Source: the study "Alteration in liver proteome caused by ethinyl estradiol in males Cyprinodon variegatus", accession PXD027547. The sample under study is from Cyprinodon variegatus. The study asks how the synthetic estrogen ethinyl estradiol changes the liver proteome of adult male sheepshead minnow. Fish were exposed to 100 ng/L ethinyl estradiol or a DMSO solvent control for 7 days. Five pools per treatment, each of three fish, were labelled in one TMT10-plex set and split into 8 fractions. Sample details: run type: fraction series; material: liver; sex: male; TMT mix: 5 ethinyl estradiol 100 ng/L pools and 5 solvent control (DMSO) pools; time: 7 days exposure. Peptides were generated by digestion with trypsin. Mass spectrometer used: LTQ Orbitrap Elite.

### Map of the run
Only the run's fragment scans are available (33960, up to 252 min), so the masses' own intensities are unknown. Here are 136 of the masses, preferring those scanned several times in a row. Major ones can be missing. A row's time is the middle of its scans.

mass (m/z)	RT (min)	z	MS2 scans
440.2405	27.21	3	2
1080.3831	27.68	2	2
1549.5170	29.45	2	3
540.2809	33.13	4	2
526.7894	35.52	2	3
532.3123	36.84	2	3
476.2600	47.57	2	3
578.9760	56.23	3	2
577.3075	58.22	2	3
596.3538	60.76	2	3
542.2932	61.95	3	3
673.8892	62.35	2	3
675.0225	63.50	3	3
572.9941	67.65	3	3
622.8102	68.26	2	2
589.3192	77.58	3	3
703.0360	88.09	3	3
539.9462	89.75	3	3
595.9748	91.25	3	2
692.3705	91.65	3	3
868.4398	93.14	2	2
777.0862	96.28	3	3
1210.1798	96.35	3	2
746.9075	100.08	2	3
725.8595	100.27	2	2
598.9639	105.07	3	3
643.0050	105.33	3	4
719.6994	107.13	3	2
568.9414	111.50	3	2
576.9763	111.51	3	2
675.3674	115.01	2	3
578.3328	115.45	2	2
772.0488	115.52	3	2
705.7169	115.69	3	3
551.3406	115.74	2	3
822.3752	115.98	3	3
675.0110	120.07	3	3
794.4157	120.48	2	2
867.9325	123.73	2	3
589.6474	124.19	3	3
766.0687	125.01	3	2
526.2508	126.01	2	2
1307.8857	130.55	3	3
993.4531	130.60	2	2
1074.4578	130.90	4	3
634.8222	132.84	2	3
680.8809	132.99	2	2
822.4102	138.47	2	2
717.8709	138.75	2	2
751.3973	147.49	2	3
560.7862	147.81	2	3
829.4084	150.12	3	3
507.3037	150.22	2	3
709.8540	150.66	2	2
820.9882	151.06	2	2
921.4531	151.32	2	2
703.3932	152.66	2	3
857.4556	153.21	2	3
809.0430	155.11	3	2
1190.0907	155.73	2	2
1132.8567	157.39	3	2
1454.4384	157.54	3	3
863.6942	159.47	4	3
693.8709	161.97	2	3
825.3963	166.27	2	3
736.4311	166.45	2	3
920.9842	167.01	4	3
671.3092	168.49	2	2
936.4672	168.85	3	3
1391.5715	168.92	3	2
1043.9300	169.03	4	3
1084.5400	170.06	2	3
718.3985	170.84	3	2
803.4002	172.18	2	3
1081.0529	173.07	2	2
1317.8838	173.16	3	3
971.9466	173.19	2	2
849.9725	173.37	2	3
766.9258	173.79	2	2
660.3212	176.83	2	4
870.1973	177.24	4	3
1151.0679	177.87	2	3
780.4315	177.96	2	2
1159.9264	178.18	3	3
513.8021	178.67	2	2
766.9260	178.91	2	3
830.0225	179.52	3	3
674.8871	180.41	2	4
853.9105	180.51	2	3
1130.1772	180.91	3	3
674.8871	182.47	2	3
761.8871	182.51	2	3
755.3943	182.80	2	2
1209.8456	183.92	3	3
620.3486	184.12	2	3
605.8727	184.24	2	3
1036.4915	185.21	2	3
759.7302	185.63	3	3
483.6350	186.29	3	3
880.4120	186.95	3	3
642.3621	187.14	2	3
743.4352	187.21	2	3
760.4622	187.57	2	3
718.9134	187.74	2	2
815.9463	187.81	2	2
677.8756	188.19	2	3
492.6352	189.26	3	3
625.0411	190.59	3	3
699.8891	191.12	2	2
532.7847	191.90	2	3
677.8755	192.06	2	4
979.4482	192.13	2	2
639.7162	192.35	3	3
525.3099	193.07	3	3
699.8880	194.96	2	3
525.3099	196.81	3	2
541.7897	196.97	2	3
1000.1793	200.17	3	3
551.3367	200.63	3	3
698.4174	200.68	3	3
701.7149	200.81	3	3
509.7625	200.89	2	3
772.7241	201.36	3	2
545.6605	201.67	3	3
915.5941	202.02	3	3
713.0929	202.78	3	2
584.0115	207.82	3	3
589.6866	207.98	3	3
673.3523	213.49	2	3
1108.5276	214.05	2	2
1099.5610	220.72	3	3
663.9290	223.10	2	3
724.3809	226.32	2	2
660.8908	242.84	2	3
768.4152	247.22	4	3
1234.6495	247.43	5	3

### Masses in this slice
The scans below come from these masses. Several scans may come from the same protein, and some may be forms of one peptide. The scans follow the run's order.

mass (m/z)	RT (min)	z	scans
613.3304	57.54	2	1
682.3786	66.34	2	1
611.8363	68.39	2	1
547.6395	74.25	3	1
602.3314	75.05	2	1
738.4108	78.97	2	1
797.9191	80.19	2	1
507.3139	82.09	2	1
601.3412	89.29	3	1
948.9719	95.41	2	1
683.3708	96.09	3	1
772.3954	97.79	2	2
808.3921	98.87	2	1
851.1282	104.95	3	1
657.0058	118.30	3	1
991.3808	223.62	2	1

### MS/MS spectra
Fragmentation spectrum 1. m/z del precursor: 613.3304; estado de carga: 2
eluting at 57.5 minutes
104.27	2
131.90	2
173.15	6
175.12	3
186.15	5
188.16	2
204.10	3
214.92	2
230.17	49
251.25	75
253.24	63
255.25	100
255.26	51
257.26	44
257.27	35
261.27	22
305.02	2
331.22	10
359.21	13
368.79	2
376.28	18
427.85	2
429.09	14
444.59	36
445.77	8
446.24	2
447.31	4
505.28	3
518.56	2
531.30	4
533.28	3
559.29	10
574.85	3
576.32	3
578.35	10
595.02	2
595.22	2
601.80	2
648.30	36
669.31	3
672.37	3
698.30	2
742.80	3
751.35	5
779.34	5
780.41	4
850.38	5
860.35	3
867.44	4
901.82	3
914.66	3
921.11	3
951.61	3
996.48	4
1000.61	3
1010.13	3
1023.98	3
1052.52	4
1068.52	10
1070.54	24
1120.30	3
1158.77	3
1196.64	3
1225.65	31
Ranked matches:
* [+229.1629]-ESSDMAK[+229.1629] (0.90)
From: TIA1 cytotoxic granule-associated RNA binding protein-like 1 (A0A3Q2FJ44)
Matched peaks:
| m/z | ion |
|---|---|
| 230.17 | cleaved tag |
| 648.30 | b(4) |
| 1225.65 | precursor |
| 376.28 | y(1) |
| 359.21 | b(1) |
| 578.35 | y(3) |
| 331.22 | a(1) |
| 779.34 | b(5) |
| 850.38 | b(6) |
| 751.35 | a(5) |
| 780.41 | y(5) |
| 447.31 | y(2) |
| 867.44 | y(6) |
| 533.28 | b(3) |
| 505.28 | a(3) |
| 446.24 | b(2) |

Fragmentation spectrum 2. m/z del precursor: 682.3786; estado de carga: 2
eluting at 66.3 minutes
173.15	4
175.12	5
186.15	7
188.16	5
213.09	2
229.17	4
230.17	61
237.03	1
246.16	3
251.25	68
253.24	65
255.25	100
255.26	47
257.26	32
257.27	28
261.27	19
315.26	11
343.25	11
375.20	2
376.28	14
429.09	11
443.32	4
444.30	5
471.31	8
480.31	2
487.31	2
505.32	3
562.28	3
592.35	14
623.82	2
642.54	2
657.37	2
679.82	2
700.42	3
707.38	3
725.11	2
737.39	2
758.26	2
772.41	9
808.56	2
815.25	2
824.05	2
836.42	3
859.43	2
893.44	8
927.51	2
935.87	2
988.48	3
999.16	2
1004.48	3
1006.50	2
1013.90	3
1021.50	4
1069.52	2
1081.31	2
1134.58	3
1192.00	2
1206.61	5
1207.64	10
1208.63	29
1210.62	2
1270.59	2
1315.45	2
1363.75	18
Ranked matches:
* [+229.1629]-LQGEDSEK[+229.1629] (0.99)
From: Protein kinase C and casein kinase substrate in neurons 3 (A0A3Q2CI88)
Matched peaks:
| m/z | ion |
|---|---|
| 230.17 | cleaved tag |
| 1363.75 | precursor |
| 376.28 | y(1) |
| 592.35 | y(3) |
| 315.26 | a(1) |
| 343.25 | b(1) |
| 772.41 | b(5) |
| 471.31 | b(2) |
| 893.44 | y(6) |
| 443.32 | a(2) |
| 1021.50 | y(7) |
| 505.32 | y(2) |
| 707.38 | y(4) |
| 1004.48 | y(7)-NH3 |
| 988.48 | b(7) |
| 836.42 | y(5) |
| 657.37 | b(4) |
| 859.43 | b(6) |
| 487.31 | y(2)-H2O |

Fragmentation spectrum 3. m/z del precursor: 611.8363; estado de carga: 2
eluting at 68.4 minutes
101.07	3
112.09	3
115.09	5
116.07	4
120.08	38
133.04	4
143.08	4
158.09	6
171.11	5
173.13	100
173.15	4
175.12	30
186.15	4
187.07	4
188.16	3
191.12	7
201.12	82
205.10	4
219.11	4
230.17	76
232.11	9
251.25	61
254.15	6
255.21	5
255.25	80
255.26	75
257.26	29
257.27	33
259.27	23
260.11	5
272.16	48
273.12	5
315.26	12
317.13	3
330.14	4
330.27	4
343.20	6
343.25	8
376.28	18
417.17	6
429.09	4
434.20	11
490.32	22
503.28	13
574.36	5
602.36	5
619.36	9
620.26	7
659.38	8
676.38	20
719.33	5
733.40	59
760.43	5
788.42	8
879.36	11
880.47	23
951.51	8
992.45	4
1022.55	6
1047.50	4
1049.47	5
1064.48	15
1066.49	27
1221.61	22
Ranked matches:
* TVAAFGGENK[+229.1629] (0.99)
From: Bile salt export pump (A0A3Q2GFL9)
Matched peaks:
| m/z | ion |
|---|---|
| 173.13 | a(2) |
| 201.12 | b(2) |
| 230.17 | cleaved tag |
| 733.40 | y(5) |
| 272.16 | b(3) |
| 120.08 | imm. F |
| 880.47 | y(6) |
| 490.32 | y(2) |
| 676.38 | y(4) |
| 376.28 | y(1) |
| 619.36 | y(3) |
| 951.51 | y(7) |
| 1022.55 | y(8) |
| 343.20 | b(4) |
| 254.15 | b(3)-H2O |

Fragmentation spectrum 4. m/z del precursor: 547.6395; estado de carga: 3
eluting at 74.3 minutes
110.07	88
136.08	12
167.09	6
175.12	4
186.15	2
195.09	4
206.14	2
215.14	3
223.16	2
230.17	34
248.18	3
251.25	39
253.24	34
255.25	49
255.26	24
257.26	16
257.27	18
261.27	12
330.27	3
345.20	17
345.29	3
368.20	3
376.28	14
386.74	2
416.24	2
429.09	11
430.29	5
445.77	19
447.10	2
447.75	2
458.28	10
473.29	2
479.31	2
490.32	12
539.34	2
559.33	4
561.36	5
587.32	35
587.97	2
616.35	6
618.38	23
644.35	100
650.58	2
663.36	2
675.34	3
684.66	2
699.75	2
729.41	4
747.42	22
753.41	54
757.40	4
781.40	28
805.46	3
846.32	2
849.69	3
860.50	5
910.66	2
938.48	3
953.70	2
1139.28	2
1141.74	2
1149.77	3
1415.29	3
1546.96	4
Ranked matches:
* [+229.1629]-DIEGHIEGANK[+229.1629] (0.99)
From: Myosin heavy chain 10 (A0A3Q2E8X8)
Matched peaks:
| m/z | ion |
|---|---|
| 644.35 | b(4) |
| 110.07 | imm. H |
| 753.41 | a(5) |
| 587.32 | b(3) |
| 230.17 | cleaved tag |
| 781.40 | b(5) |
| 618.38 | y(4) |
| 747.42 | y(5) |
| 345.20 | b(1) |
| 376.28 | y(1) |
| 490.32 | y(2) |
| 458.28 | b(2) |
| 616.35 | a(4) |
| 167.09 | int. GH-CO |
| 430.29 | a(2) |
| 860.50 | y(6) |
| 561.36 | y(3) |
| 559.33 | a(3) |
| 729.41 | y(5)-H2O |
| 195.09 | int. GH |
| 473.29 | y(2)-NH3 |
| 447.75 | b(6)^2+ |

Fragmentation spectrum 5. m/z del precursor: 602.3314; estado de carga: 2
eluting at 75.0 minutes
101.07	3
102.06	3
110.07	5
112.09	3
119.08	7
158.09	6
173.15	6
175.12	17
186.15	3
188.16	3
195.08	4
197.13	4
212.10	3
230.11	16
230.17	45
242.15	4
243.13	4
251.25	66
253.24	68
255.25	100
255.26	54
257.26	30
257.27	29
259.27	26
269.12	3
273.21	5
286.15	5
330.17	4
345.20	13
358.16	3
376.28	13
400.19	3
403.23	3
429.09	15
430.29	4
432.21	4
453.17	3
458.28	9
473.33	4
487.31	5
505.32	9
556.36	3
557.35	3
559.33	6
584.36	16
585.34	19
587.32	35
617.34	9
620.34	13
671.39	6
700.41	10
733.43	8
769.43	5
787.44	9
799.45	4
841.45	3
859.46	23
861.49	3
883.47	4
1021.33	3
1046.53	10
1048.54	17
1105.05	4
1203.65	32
Ranked matches:
* [+229.1629]-DLELSNQR (0.99)
From: Myosin heavy chain 10 (A0A3Q2E8X8)
Matched peaks:
| m/z | ion |
|---|---|
| 230.17 | cleaved tag |
| 587.32 | b(3) |
| 1203.65 | precursor |
| 859.46 | y(7) |
| 175.12 | y(1) |
| 345.20 | b(1) |
| 700.41 | b(4) |
| 787.44 | b(5) |
| 617.34 | y(5) |
| 458.28 | b(2) |
| 158.09 | y(1)-NH3 |
| 559.33 | a(3) |
| 286.15 | y(2)-NH3 |
| 769.43 | b(5)-H2O |
| 883.47 | b(6)-H2O |
| 430.29 | a(2) |
| 101.07 | imm. Q |
| 841.45 | y(7)-H2O |
| 400.19 | y(3)-NH3 |
| 112.09 | imm. R-NH3 |
| 102.06 | imm. E |

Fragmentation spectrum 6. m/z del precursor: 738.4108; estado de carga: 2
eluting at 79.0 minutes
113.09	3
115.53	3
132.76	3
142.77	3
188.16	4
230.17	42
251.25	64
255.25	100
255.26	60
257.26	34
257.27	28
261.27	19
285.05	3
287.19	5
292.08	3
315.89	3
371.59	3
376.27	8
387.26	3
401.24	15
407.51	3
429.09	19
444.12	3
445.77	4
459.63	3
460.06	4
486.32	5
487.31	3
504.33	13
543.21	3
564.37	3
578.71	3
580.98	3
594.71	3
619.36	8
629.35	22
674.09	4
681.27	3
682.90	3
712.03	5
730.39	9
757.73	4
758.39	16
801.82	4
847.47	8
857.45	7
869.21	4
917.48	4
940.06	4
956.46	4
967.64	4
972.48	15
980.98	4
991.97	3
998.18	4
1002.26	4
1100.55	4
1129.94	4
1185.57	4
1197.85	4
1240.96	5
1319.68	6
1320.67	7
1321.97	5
Ranked matches:
* [+229.1629]-GNIDEVDQK[+229.1629] (0.99)
From: 26S proteasome non-ATPase regulatory subunit 13 (A0A3Q2CC38)
Matched peaks:
| m/z | ion |
|---|---|
| 230.17 | cleaved tag |
| 629.35 | b(4) |
| 758.39 | b(5) |
| 972.48 | b(7) |
| 401.24 | b(2) |
| 504.33 | y(2) |
| 730.39 | a(5) |
| 376.27 | y(1) |
| 847.47 | y(5) |
| 619.36 | y(3) |
| 857.45 | b(6) |
| 486.32 | a(3) |
| 287.19 | b(1) |
| 1100.55 | b(8) |
| 487.31 | y(2)-NH3 |

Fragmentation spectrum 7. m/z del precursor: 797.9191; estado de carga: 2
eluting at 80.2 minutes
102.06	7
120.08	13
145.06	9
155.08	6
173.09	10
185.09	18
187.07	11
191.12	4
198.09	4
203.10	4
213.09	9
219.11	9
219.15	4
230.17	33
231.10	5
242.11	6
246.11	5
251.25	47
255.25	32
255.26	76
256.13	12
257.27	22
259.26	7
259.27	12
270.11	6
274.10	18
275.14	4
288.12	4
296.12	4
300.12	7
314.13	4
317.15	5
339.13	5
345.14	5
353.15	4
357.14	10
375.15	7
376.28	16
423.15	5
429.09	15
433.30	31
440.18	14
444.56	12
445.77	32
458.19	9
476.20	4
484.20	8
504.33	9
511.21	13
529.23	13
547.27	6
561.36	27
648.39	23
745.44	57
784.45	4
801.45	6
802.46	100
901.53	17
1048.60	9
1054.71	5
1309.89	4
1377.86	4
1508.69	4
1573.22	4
Ranked matches:
* SGETTAFVGPSGAGK[+229.1629] (0.99)
From: Bile salt export pump (A0A3Q2GFL9)
Matched peaks:
| m/z | ion |
|---|---|
| 802.46 | y(7) |
| 745.44 | y(6) |
| 230.17 | cleaved tag |
| 433.30 | y(2) |
| 561.36 | y(4) |
| 648.39 | y(5) |
| 274.10 | b(3) |
| 185.09 | int. PS |
| 901.53 | y(8) |
| 376.28 | y(1) |
| 529.23 | b(6)-H2O |
| 120.08 | imm. F |
| 187.07 | int. GE |
| 357.14 | b(4)-H2O |
| 173.09 | int. TA |
| 458.19 | b(5)-H2O |
| 1048.60 | y(9) |
| 219.11 | int. AF |
| 213.09 | int. ET-H2O |
| 145.06 | b(2) |
| 504.33 | y(3) |
| 102.06 | imm. E |
| 375.15 | b(4) |
| 270.11 | int. GET-H2O |
| 242.11 | int. GPS |
| 155.08 | int. GP |
| 231.10 | int. ET |
| 246.11 | a(3) |
| 203.10 | int. TT |
| 476.20 | b(5) |
| 288.12 | int. GET |
| 191.12 | int. AF-CO |
| 784.45 | y(7)-H2O |

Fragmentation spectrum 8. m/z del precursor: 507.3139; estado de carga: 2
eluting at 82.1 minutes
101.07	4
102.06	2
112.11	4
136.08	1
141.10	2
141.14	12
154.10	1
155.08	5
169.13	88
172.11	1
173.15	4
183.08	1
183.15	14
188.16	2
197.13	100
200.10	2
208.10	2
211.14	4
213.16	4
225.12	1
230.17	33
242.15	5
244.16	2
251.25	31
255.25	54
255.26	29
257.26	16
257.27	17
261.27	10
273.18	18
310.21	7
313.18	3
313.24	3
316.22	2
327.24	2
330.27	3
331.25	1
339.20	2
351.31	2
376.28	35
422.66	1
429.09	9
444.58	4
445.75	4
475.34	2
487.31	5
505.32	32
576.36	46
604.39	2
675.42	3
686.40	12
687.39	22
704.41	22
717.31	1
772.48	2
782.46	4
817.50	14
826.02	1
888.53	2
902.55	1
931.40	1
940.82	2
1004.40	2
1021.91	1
Ranked matches:
* VIPGAAEK[+229.1629] (0.98)
From: Septin 2 (A0A3Q2CMR7)
Matched peaks:
| m/z | ion |
|---|---|
| 576.36 | y(3) |
| 376.28 | y(1) |
| 230.17 | cleaved tag |
| 505.32 | y(2) |
| 687.39 | y(5)-NH3 |
| 704.41 | y(5) |
| 686.40 | y(5)-H2O |
| 310.21 | b(3) |
| 487.31 | y(2)-H2O |
| 213.16 | b(2) |
| 200.10 | int. GAA |
| 339.20 | int. IPGA |
| 102.06 | imm. E |

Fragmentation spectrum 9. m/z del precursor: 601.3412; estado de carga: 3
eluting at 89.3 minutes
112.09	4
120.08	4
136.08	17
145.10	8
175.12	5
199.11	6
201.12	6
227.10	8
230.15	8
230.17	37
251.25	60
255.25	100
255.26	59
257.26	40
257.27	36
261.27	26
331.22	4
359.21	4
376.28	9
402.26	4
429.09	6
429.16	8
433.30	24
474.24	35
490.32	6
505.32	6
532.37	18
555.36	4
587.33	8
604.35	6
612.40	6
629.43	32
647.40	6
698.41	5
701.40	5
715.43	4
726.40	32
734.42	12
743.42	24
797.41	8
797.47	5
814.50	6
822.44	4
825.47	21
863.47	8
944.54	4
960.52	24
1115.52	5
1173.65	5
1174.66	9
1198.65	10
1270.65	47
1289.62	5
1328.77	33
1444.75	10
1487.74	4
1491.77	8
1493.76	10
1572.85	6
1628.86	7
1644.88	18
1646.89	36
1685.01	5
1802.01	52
Ranked matches:
* [+229.1629]-EDLRVPESDVGK[+229.1629] (0.99)
From: Eukaryotic translation initiation factor 5A (A0A3Q2D3X4)
Matched peaks:
| m/z | ion |
|---|---|
| 1802.01 | precursor |
| 1270.65 | b(9) |
| 230.17 | cleaved tag |
| 474.24 | b(2) |
| 1328.77 | y(10) |
| 726.40 | b(4)-NH3 |
| 960.52 | y(7) |
| 433.30 | y(2) |
| 743.42 | b(4) |
| 825.47 | b(5)-NH3 |
| 532.37 | y(3) |
| 734.42 | y(5) |
| 376.28 | y(1) |
| 587.33 | b(3) |
| 429.16 | int. PESD |
| 863.47 | y(6) |
| 647.40 | y(4) |
| 715.43 | a(4) |
| 359.21 | b(1) |
| 331.22 | a(1) |
| 112.09 | imm. R-NH3 |

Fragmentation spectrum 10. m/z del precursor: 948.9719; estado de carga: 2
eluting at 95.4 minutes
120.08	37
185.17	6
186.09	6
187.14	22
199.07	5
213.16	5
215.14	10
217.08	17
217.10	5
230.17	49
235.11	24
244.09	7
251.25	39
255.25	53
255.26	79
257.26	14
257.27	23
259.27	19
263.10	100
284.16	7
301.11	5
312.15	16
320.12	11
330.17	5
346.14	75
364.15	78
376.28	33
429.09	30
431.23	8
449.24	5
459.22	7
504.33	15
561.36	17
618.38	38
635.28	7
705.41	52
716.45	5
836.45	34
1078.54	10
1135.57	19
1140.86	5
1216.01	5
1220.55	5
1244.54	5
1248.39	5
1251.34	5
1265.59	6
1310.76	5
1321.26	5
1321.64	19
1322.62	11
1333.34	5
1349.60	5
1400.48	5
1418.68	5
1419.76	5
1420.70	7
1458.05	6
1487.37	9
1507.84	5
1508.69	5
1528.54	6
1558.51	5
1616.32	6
Ranked matches:
* FDTLVGEGGGQMSGGQK[+229.1629] (0.99)
From: Bile salt export pump (A0A3Q2GFL9)
Matched peaks:
| m/z | ion |
|---|---|
| 263.10 | b(2) |
| 364.15 | b(3) |
| 346.14 | b(3)-H2O |
| 705.41 | y(5) |
| 230.17 | cleaved tag |
| 618.38 | y(4) |
| 120.08 | imm. F |
| 836.45 | y(6) |
| 376.28 | y(1) |
| 235.11 | a(2) |
| 187.14 | int. TL-CO |
| 1135.57 | y(10) |
| 1321.64 | y(12) |
| 561.36 | y(3) |
| 217.08 | int. DT |
| 312.15 | int. DTL-H2O |
| 504.33 | y(2) |
| 215.14 | int. TL |
| 1078.54 | y(9) |
| 459.22 | b(4)-H2O |
| 244.09 | int. GEG |
| 1420.70 | y(13) |
| 186.09 | int. GQ |
| 185.17 | int. LV-CO |
| 199.07 | int. DT-H2O |
| 301.11 | int. GEGG |
| 330.17 | int. DTL |
| 213.16 | int. LV |

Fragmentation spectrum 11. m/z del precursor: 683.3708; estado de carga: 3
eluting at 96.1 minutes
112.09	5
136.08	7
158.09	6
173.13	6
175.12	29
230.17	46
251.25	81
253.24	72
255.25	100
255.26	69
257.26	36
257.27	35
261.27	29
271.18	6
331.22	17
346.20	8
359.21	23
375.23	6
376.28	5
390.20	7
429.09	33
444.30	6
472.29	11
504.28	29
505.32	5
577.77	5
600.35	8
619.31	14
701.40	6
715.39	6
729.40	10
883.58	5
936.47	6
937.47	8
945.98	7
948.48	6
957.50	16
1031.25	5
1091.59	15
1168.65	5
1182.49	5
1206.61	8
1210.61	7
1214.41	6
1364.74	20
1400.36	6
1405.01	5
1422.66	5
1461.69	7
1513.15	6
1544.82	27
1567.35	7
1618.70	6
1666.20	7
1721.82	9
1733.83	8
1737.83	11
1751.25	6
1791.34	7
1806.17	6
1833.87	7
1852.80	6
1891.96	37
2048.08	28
Ranked matches:
* [+229.1629]-EIQELDK[+229.1629]DDESLR (0.99)
From: Rho GDP-dissociation inhibitor 1 (ARHGDIA, A0A3Q2D1W6)
Matched peaks:
| m/z | ion |
|---|---|
| 230.17 | cleaved tag |
| 504.28 | y(4) |
| 175.12 | y(1) |
| 2048.08 | precursor |
| 1544.82 | b(9) |
| 359.21 | b(1) |
| 331.22 | a(1) |
| 957.50 | b(6) |
| 1091.59 | y(7) |
| 619.31 | y(5) |
| 472.29 | b(2) |
| 729.40 | b(4) |
| 1206.61 | y(8) |
| 600.35 | b(3) |
| 158.09 | y(1)-NH3 |
| 375.23 | y(3) |
| 715.39 | b(8)^2+ |
| 271.18 | y(2)-NH3 |
| 701.40 | a(4) |
| 444.30 | a(2) |
| 112.09 | imm. R-NH3 |

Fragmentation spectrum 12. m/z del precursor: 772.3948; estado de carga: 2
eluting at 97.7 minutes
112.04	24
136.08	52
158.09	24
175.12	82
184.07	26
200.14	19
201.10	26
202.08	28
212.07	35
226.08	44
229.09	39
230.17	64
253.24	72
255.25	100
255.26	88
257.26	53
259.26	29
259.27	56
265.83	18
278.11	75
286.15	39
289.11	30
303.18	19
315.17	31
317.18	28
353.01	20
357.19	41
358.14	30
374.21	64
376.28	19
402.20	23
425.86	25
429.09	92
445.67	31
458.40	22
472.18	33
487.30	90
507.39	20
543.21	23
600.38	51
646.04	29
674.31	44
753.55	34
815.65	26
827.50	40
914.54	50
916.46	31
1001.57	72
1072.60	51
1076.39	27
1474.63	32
Ranked matches:
* [+42.0106]-SNNNASSNLIIAQR (0.99)
From: Guanine nucleotide-binding protein subunit gamma (A0A3Q2GI43)
Matched peaks:
| m/z | ion |
|---|---|
| 487.30 | y(4) |
| 175.12 | y(1) |
| 1001.57 | y(9) |
| 374.21 | y(3) |
| 1072.60 | y(10) |
| 600.38 | y(5) |
| 914.54 | y(8) |
| 226.08 | b(2)-H2O |
| 357.19 | y(3)-NH3 |
| 827.50 | y(7) |
| 286.15 | y(2)-NH3 |
| 472.18 | b(4) |
| 315.17 | int. SNL |
| 358.14 | b(3) |
| 289.11 | int. SSN |
| 158.09 | y(1)-NH3 |
| 543.21 | b(5) |
| 402.20 | int. SSNL |
| 303.18 | y(2) |

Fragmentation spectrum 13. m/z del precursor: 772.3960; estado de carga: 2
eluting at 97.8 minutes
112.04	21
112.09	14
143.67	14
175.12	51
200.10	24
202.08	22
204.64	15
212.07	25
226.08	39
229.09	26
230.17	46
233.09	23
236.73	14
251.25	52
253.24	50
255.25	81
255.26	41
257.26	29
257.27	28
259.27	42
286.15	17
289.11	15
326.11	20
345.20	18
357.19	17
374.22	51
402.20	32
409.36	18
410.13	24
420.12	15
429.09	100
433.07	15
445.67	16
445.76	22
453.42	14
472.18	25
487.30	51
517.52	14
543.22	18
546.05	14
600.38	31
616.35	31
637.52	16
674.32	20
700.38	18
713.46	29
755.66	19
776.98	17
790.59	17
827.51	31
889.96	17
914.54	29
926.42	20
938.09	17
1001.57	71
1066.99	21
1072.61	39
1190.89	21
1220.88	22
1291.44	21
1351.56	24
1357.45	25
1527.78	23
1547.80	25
The same precursor as scan 12 and at about the same time. The peaks in common include scan 12's y(1), y(3), y(4), y(5), y(7), y(8), y(9) and y(10).
Ranked matches:
* [+42.0106]-SNNNASSNLIIAQR (0.99)
From: Guanine nucleotide-binding protein subunit gamma (A0A3Q2GI43)
Matched peaks:
| m/z | ion |
|---|---|
| 1001.57 | y(9) |
| 175.12 | y(1) |
| 374.22 | y(3) |
| 487.30 | y(4) |
| 226.08 | b(2)-H2O |
| 1072.61 | y(10) |
| 402.20 | int. SSNL |
| 827.51 | y(7) |
| 600.38 | y(5) |
| 713.46 | y(6) |
| 914.54 | y(8) |
| 472.18 | b(4) |
| 543.22 | b(5) |
| 286.15 | y(2)-NH3 |
| 357.19 | y(3)-NH3 |
| 289.11 | int. SSN |
| 112.09 | imm. R-NH3 |

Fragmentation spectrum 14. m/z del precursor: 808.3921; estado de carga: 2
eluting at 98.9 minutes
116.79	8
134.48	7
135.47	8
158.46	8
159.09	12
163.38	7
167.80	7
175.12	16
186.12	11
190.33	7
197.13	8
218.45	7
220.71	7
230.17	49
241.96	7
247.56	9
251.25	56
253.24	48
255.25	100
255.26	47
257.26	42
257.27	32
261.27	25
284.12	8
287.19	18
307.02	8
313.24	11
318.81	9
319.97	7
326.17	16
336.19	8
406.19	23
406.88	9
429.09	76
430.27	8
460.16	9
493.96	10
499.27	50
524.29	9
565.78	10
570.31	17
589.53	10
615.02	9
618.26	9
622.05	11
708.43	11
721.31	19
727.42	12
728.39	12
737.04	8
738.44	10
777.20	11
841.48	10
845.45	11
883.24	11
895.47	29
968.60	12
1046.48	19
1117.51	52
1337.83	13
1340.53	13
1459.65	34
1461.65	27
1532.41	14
Ranked matches:
* [+229.1629]-GPDAPVEWEC[+57.0215]AR (0.99)
From: Solute carrier family 2, facilitated glucose transporter member 8 (A0A3Q2G0X0)
Matched peaks:
| m/z | ion |
|---|---|
| 1117.51 | y(9) |
| 499.27 | b(3) |
| 230.17 | cleaved tag |
| 895.47 | b(7) |
| 406.19 | y(3) |
| 721.31 | y(5) |
| 1046.48 | y(8) |
| 287.19 | b(1) |
| 570.31 | b(4) |
| 175.12 | y(1) |
| 326.17 | int. PVE |
| 159.09 | imm. W |
| 284.12 | int. PDA |

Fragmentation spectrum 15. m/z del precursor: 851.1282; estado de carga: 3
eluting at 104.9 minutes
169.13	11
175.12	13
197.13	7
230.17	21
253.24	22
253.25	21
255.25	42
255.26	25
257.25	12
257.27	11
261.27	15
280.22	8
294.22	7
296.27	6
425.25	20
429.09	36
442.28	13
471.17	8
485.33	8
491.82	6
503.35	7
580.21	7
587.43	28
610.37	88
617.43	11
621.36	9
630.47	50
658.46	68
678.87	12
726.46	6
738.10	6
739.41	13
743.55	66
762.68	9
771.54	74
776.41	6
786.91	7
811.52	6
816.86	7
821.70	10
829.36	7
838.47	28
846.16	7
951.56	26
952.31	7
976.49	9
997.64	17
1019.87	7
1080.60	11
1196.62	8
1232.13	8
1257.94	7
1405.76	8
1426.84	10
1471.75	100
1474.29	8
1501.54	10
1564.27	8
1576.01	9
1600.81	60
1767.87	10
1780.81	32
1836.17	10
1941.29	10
Ranked matches:
* [+229.1629]-K[+229.1629]AIPEEDDDELVEPAPVAR (0.99)
From: Bile salt export pump (A0A3Q2GFL9)
Matched peaks:
| m/z | ion |
|---|---|
| 1471.75 | b(9) |
| 610.37 | y(6) |
| 771.54 | b(3) |
| 658.46 | b(2) |
| 743.55 | a(3) |
| 1600.81 | b(10) |
| 630.47 | a(2) |
| 1780.81 | y(16) |
| 838.47 | y(8) |
| 587.43 | b(1) |
| 951.56 | y(9) |
| 230.17 | cleaved tag |
| 425.25 | y(4)-NH3 |
| 997.64 | b(5) |
| 175.12 | y(1) |
| 739.41 | y(7) |
| 442.28 | y(4) |
| 678.87 | b(8)^2+ |
| 1080.60 | y(10) |
| 169.13 | int. PV-CO |
| 621.36 | b(7)^2+ |
| 471.17 | int. PEED |
| 294.22 | b(1)^2+ |
| 197.13 | int. PV |

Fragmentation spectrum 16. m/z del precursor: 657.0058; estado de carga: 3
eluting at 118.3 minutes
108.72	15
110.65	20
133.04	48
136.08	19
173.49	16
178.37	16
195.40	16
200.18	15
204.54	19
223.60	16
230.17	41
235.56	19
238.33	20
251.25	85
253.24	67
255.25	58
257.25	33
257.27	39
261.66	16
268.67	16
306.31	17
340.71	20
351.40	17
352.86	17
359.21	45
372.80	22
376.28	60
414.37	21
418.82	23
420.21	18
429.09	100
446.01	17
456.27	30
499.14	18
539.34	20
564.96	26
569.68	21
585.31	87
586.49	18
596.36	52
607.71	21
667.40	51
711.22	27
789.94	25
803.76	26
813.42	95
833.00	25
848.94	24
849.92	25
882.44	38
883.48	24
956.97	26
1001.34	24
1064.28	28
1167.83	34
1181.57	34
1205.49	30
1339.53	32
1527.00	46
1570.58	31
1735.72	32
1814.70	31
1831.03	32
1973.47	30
Ranked matches:
* [+229.1629]-EPEIDC[+57.0215]LSEAGYK[+229.1629] (0.99)
From: Bile salt export pump (A0A3Q2GFL9)
Matched peaks:
| m/z | ion |
|---|---|
| 813.42 | b(5) |
| 585.31 | b(3) |
| 376.28 | y(1) |
| 596.36 | y(3) |
| 667.40 | y(4) |
| 133.04 | imm. C(cam) |
| 359.21 | b(1) |
| 230.17 | cleaved tag |
| 456.27 | b(2) |
| 883.48 | y(6) |
| 539.34 | y(2) |
| 136.08 | imm. Y |
| 261.66 | y(2)-NH3^2+ |

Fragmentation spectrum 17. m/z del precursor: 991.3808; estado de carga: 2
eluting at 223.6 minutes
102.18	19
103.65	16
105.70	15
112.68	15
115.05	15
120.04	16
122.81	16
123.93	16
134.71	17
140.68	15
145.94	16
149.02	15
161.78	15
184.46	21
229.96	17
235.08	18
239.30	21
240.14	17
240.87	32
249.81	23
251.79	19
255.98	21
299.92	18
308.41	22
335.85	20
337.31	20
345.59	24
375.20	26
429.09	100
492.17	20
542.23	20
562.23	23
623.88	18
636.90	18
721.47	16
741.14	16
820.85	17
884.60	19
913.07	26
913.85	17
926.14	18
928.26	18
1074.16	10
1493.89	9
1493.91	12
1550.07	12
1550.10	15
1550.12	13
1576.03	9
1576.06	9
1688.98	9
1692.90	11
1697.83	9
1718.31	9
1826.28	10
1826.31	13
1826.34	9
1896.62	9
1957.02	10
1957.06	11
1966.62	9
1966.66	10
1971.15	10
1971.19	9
Ranked matches: unidentified

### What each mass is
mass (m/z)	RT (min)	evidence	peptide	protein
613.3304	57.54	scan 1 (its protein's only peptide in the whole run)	[+229.1629]-ESSDMAK[+229.1629]	TIA1 cytotoxic granule-associated RNA binding protein-like 1 (A0A3Q2FJ44) (rests on one peptide)
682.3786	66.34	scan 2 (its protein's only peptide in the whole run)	[+229.1629]-LQGEDSEK[+229.1629]	Protein kinase C and casein kinase substrate in neurons 3 (A0A3Q2CI88) (rests on one peptide)
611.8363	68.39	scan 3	TVAAFGGENK[+229.1629]	Bile salt export pump (A0A3Q2GFL9)
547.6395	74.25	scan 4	[+229.1629]-DIEGHIEGANK[+229.1629]	Myosin heavy chain 10 (A0A3Q2E8X8)
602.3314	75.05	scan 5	[+229.1629]-DLELSNQR	Myosin heavy chain 10 (A0A3Q2E8X8)
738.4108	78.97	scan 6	[+229.1629]-GNIDEVDQK[+229.1629]	26S proteasome non-ATPase regulatory subunit 13 (A0A3Q2CC38)
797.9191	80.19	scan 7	SGETTAFVGPSGAGK[+229.1629]	Bile salt export pump (A0A3Q2GFL9)
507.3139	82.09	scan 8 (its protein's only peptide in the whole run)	VIPGAAEK[+229.1629]	Septin 2 (A0A3Q2CMR7) (rests on one peptide)
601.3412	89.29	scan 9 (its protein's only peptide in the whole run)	[+229.1629]-EDLRVPESDVGK[+229.1629]	Eukaryotic translation initiation factor 5A (A0A3Q2D3X4) (rests on one peptide)
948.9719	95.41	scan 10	FDTLVGEGGGQMSGGQK[+229.1629]	Bile salt export pump (A0A3Q2GFL9)
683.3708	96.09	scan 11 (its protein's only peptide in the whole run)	[+229.1629]-EIQELDK[+229.1629]DDESLR	ARHGDIA (rests on one peptide)
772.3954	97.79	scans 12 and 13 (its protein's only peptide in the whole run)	[+42.0106]-SNNNASSNLIIAQR	Guanine nucleotide-binding protein subunit gamma (A0A3Q2GI43) (rests on one peptide)
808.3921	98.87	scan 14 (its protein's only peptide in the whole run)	[+229.1629]-GPDAPVEWEC[+57.0215]AR	Solute carrier family 2, facilitated glucose transporter member 8 (A0A3Q2G0X0) (rests on one peptide)
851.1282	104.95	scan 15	[+229.1629]-K[+229.1629]AIPEEDDDELVEPAPVAR	Bile salt export pump (A0A3Q2GFL9)
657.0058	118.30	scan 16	[+229.1629]-EPEIDC[+57.0215]LSEAGYK[+229.1629]	Bile salt export pump (A0A3Q2GFL9)
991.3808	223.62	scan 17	unknown	-

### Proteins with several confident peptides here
- Scans 3, 7, 10, 15 and 16: 5 peptides of Bile salt export pump (A0A3Q2GFL9). These scans cover residues 271-280, 381-393, 428-442, 529-545 and 717-735 of its 1262 residues.
- Scans 4 and 5: 2 peptides of Myosin heavy chain 10 (A0A3Q2E8X8). These scans cover residues 1400-1407 and 1628-1638 of its 1979 residues.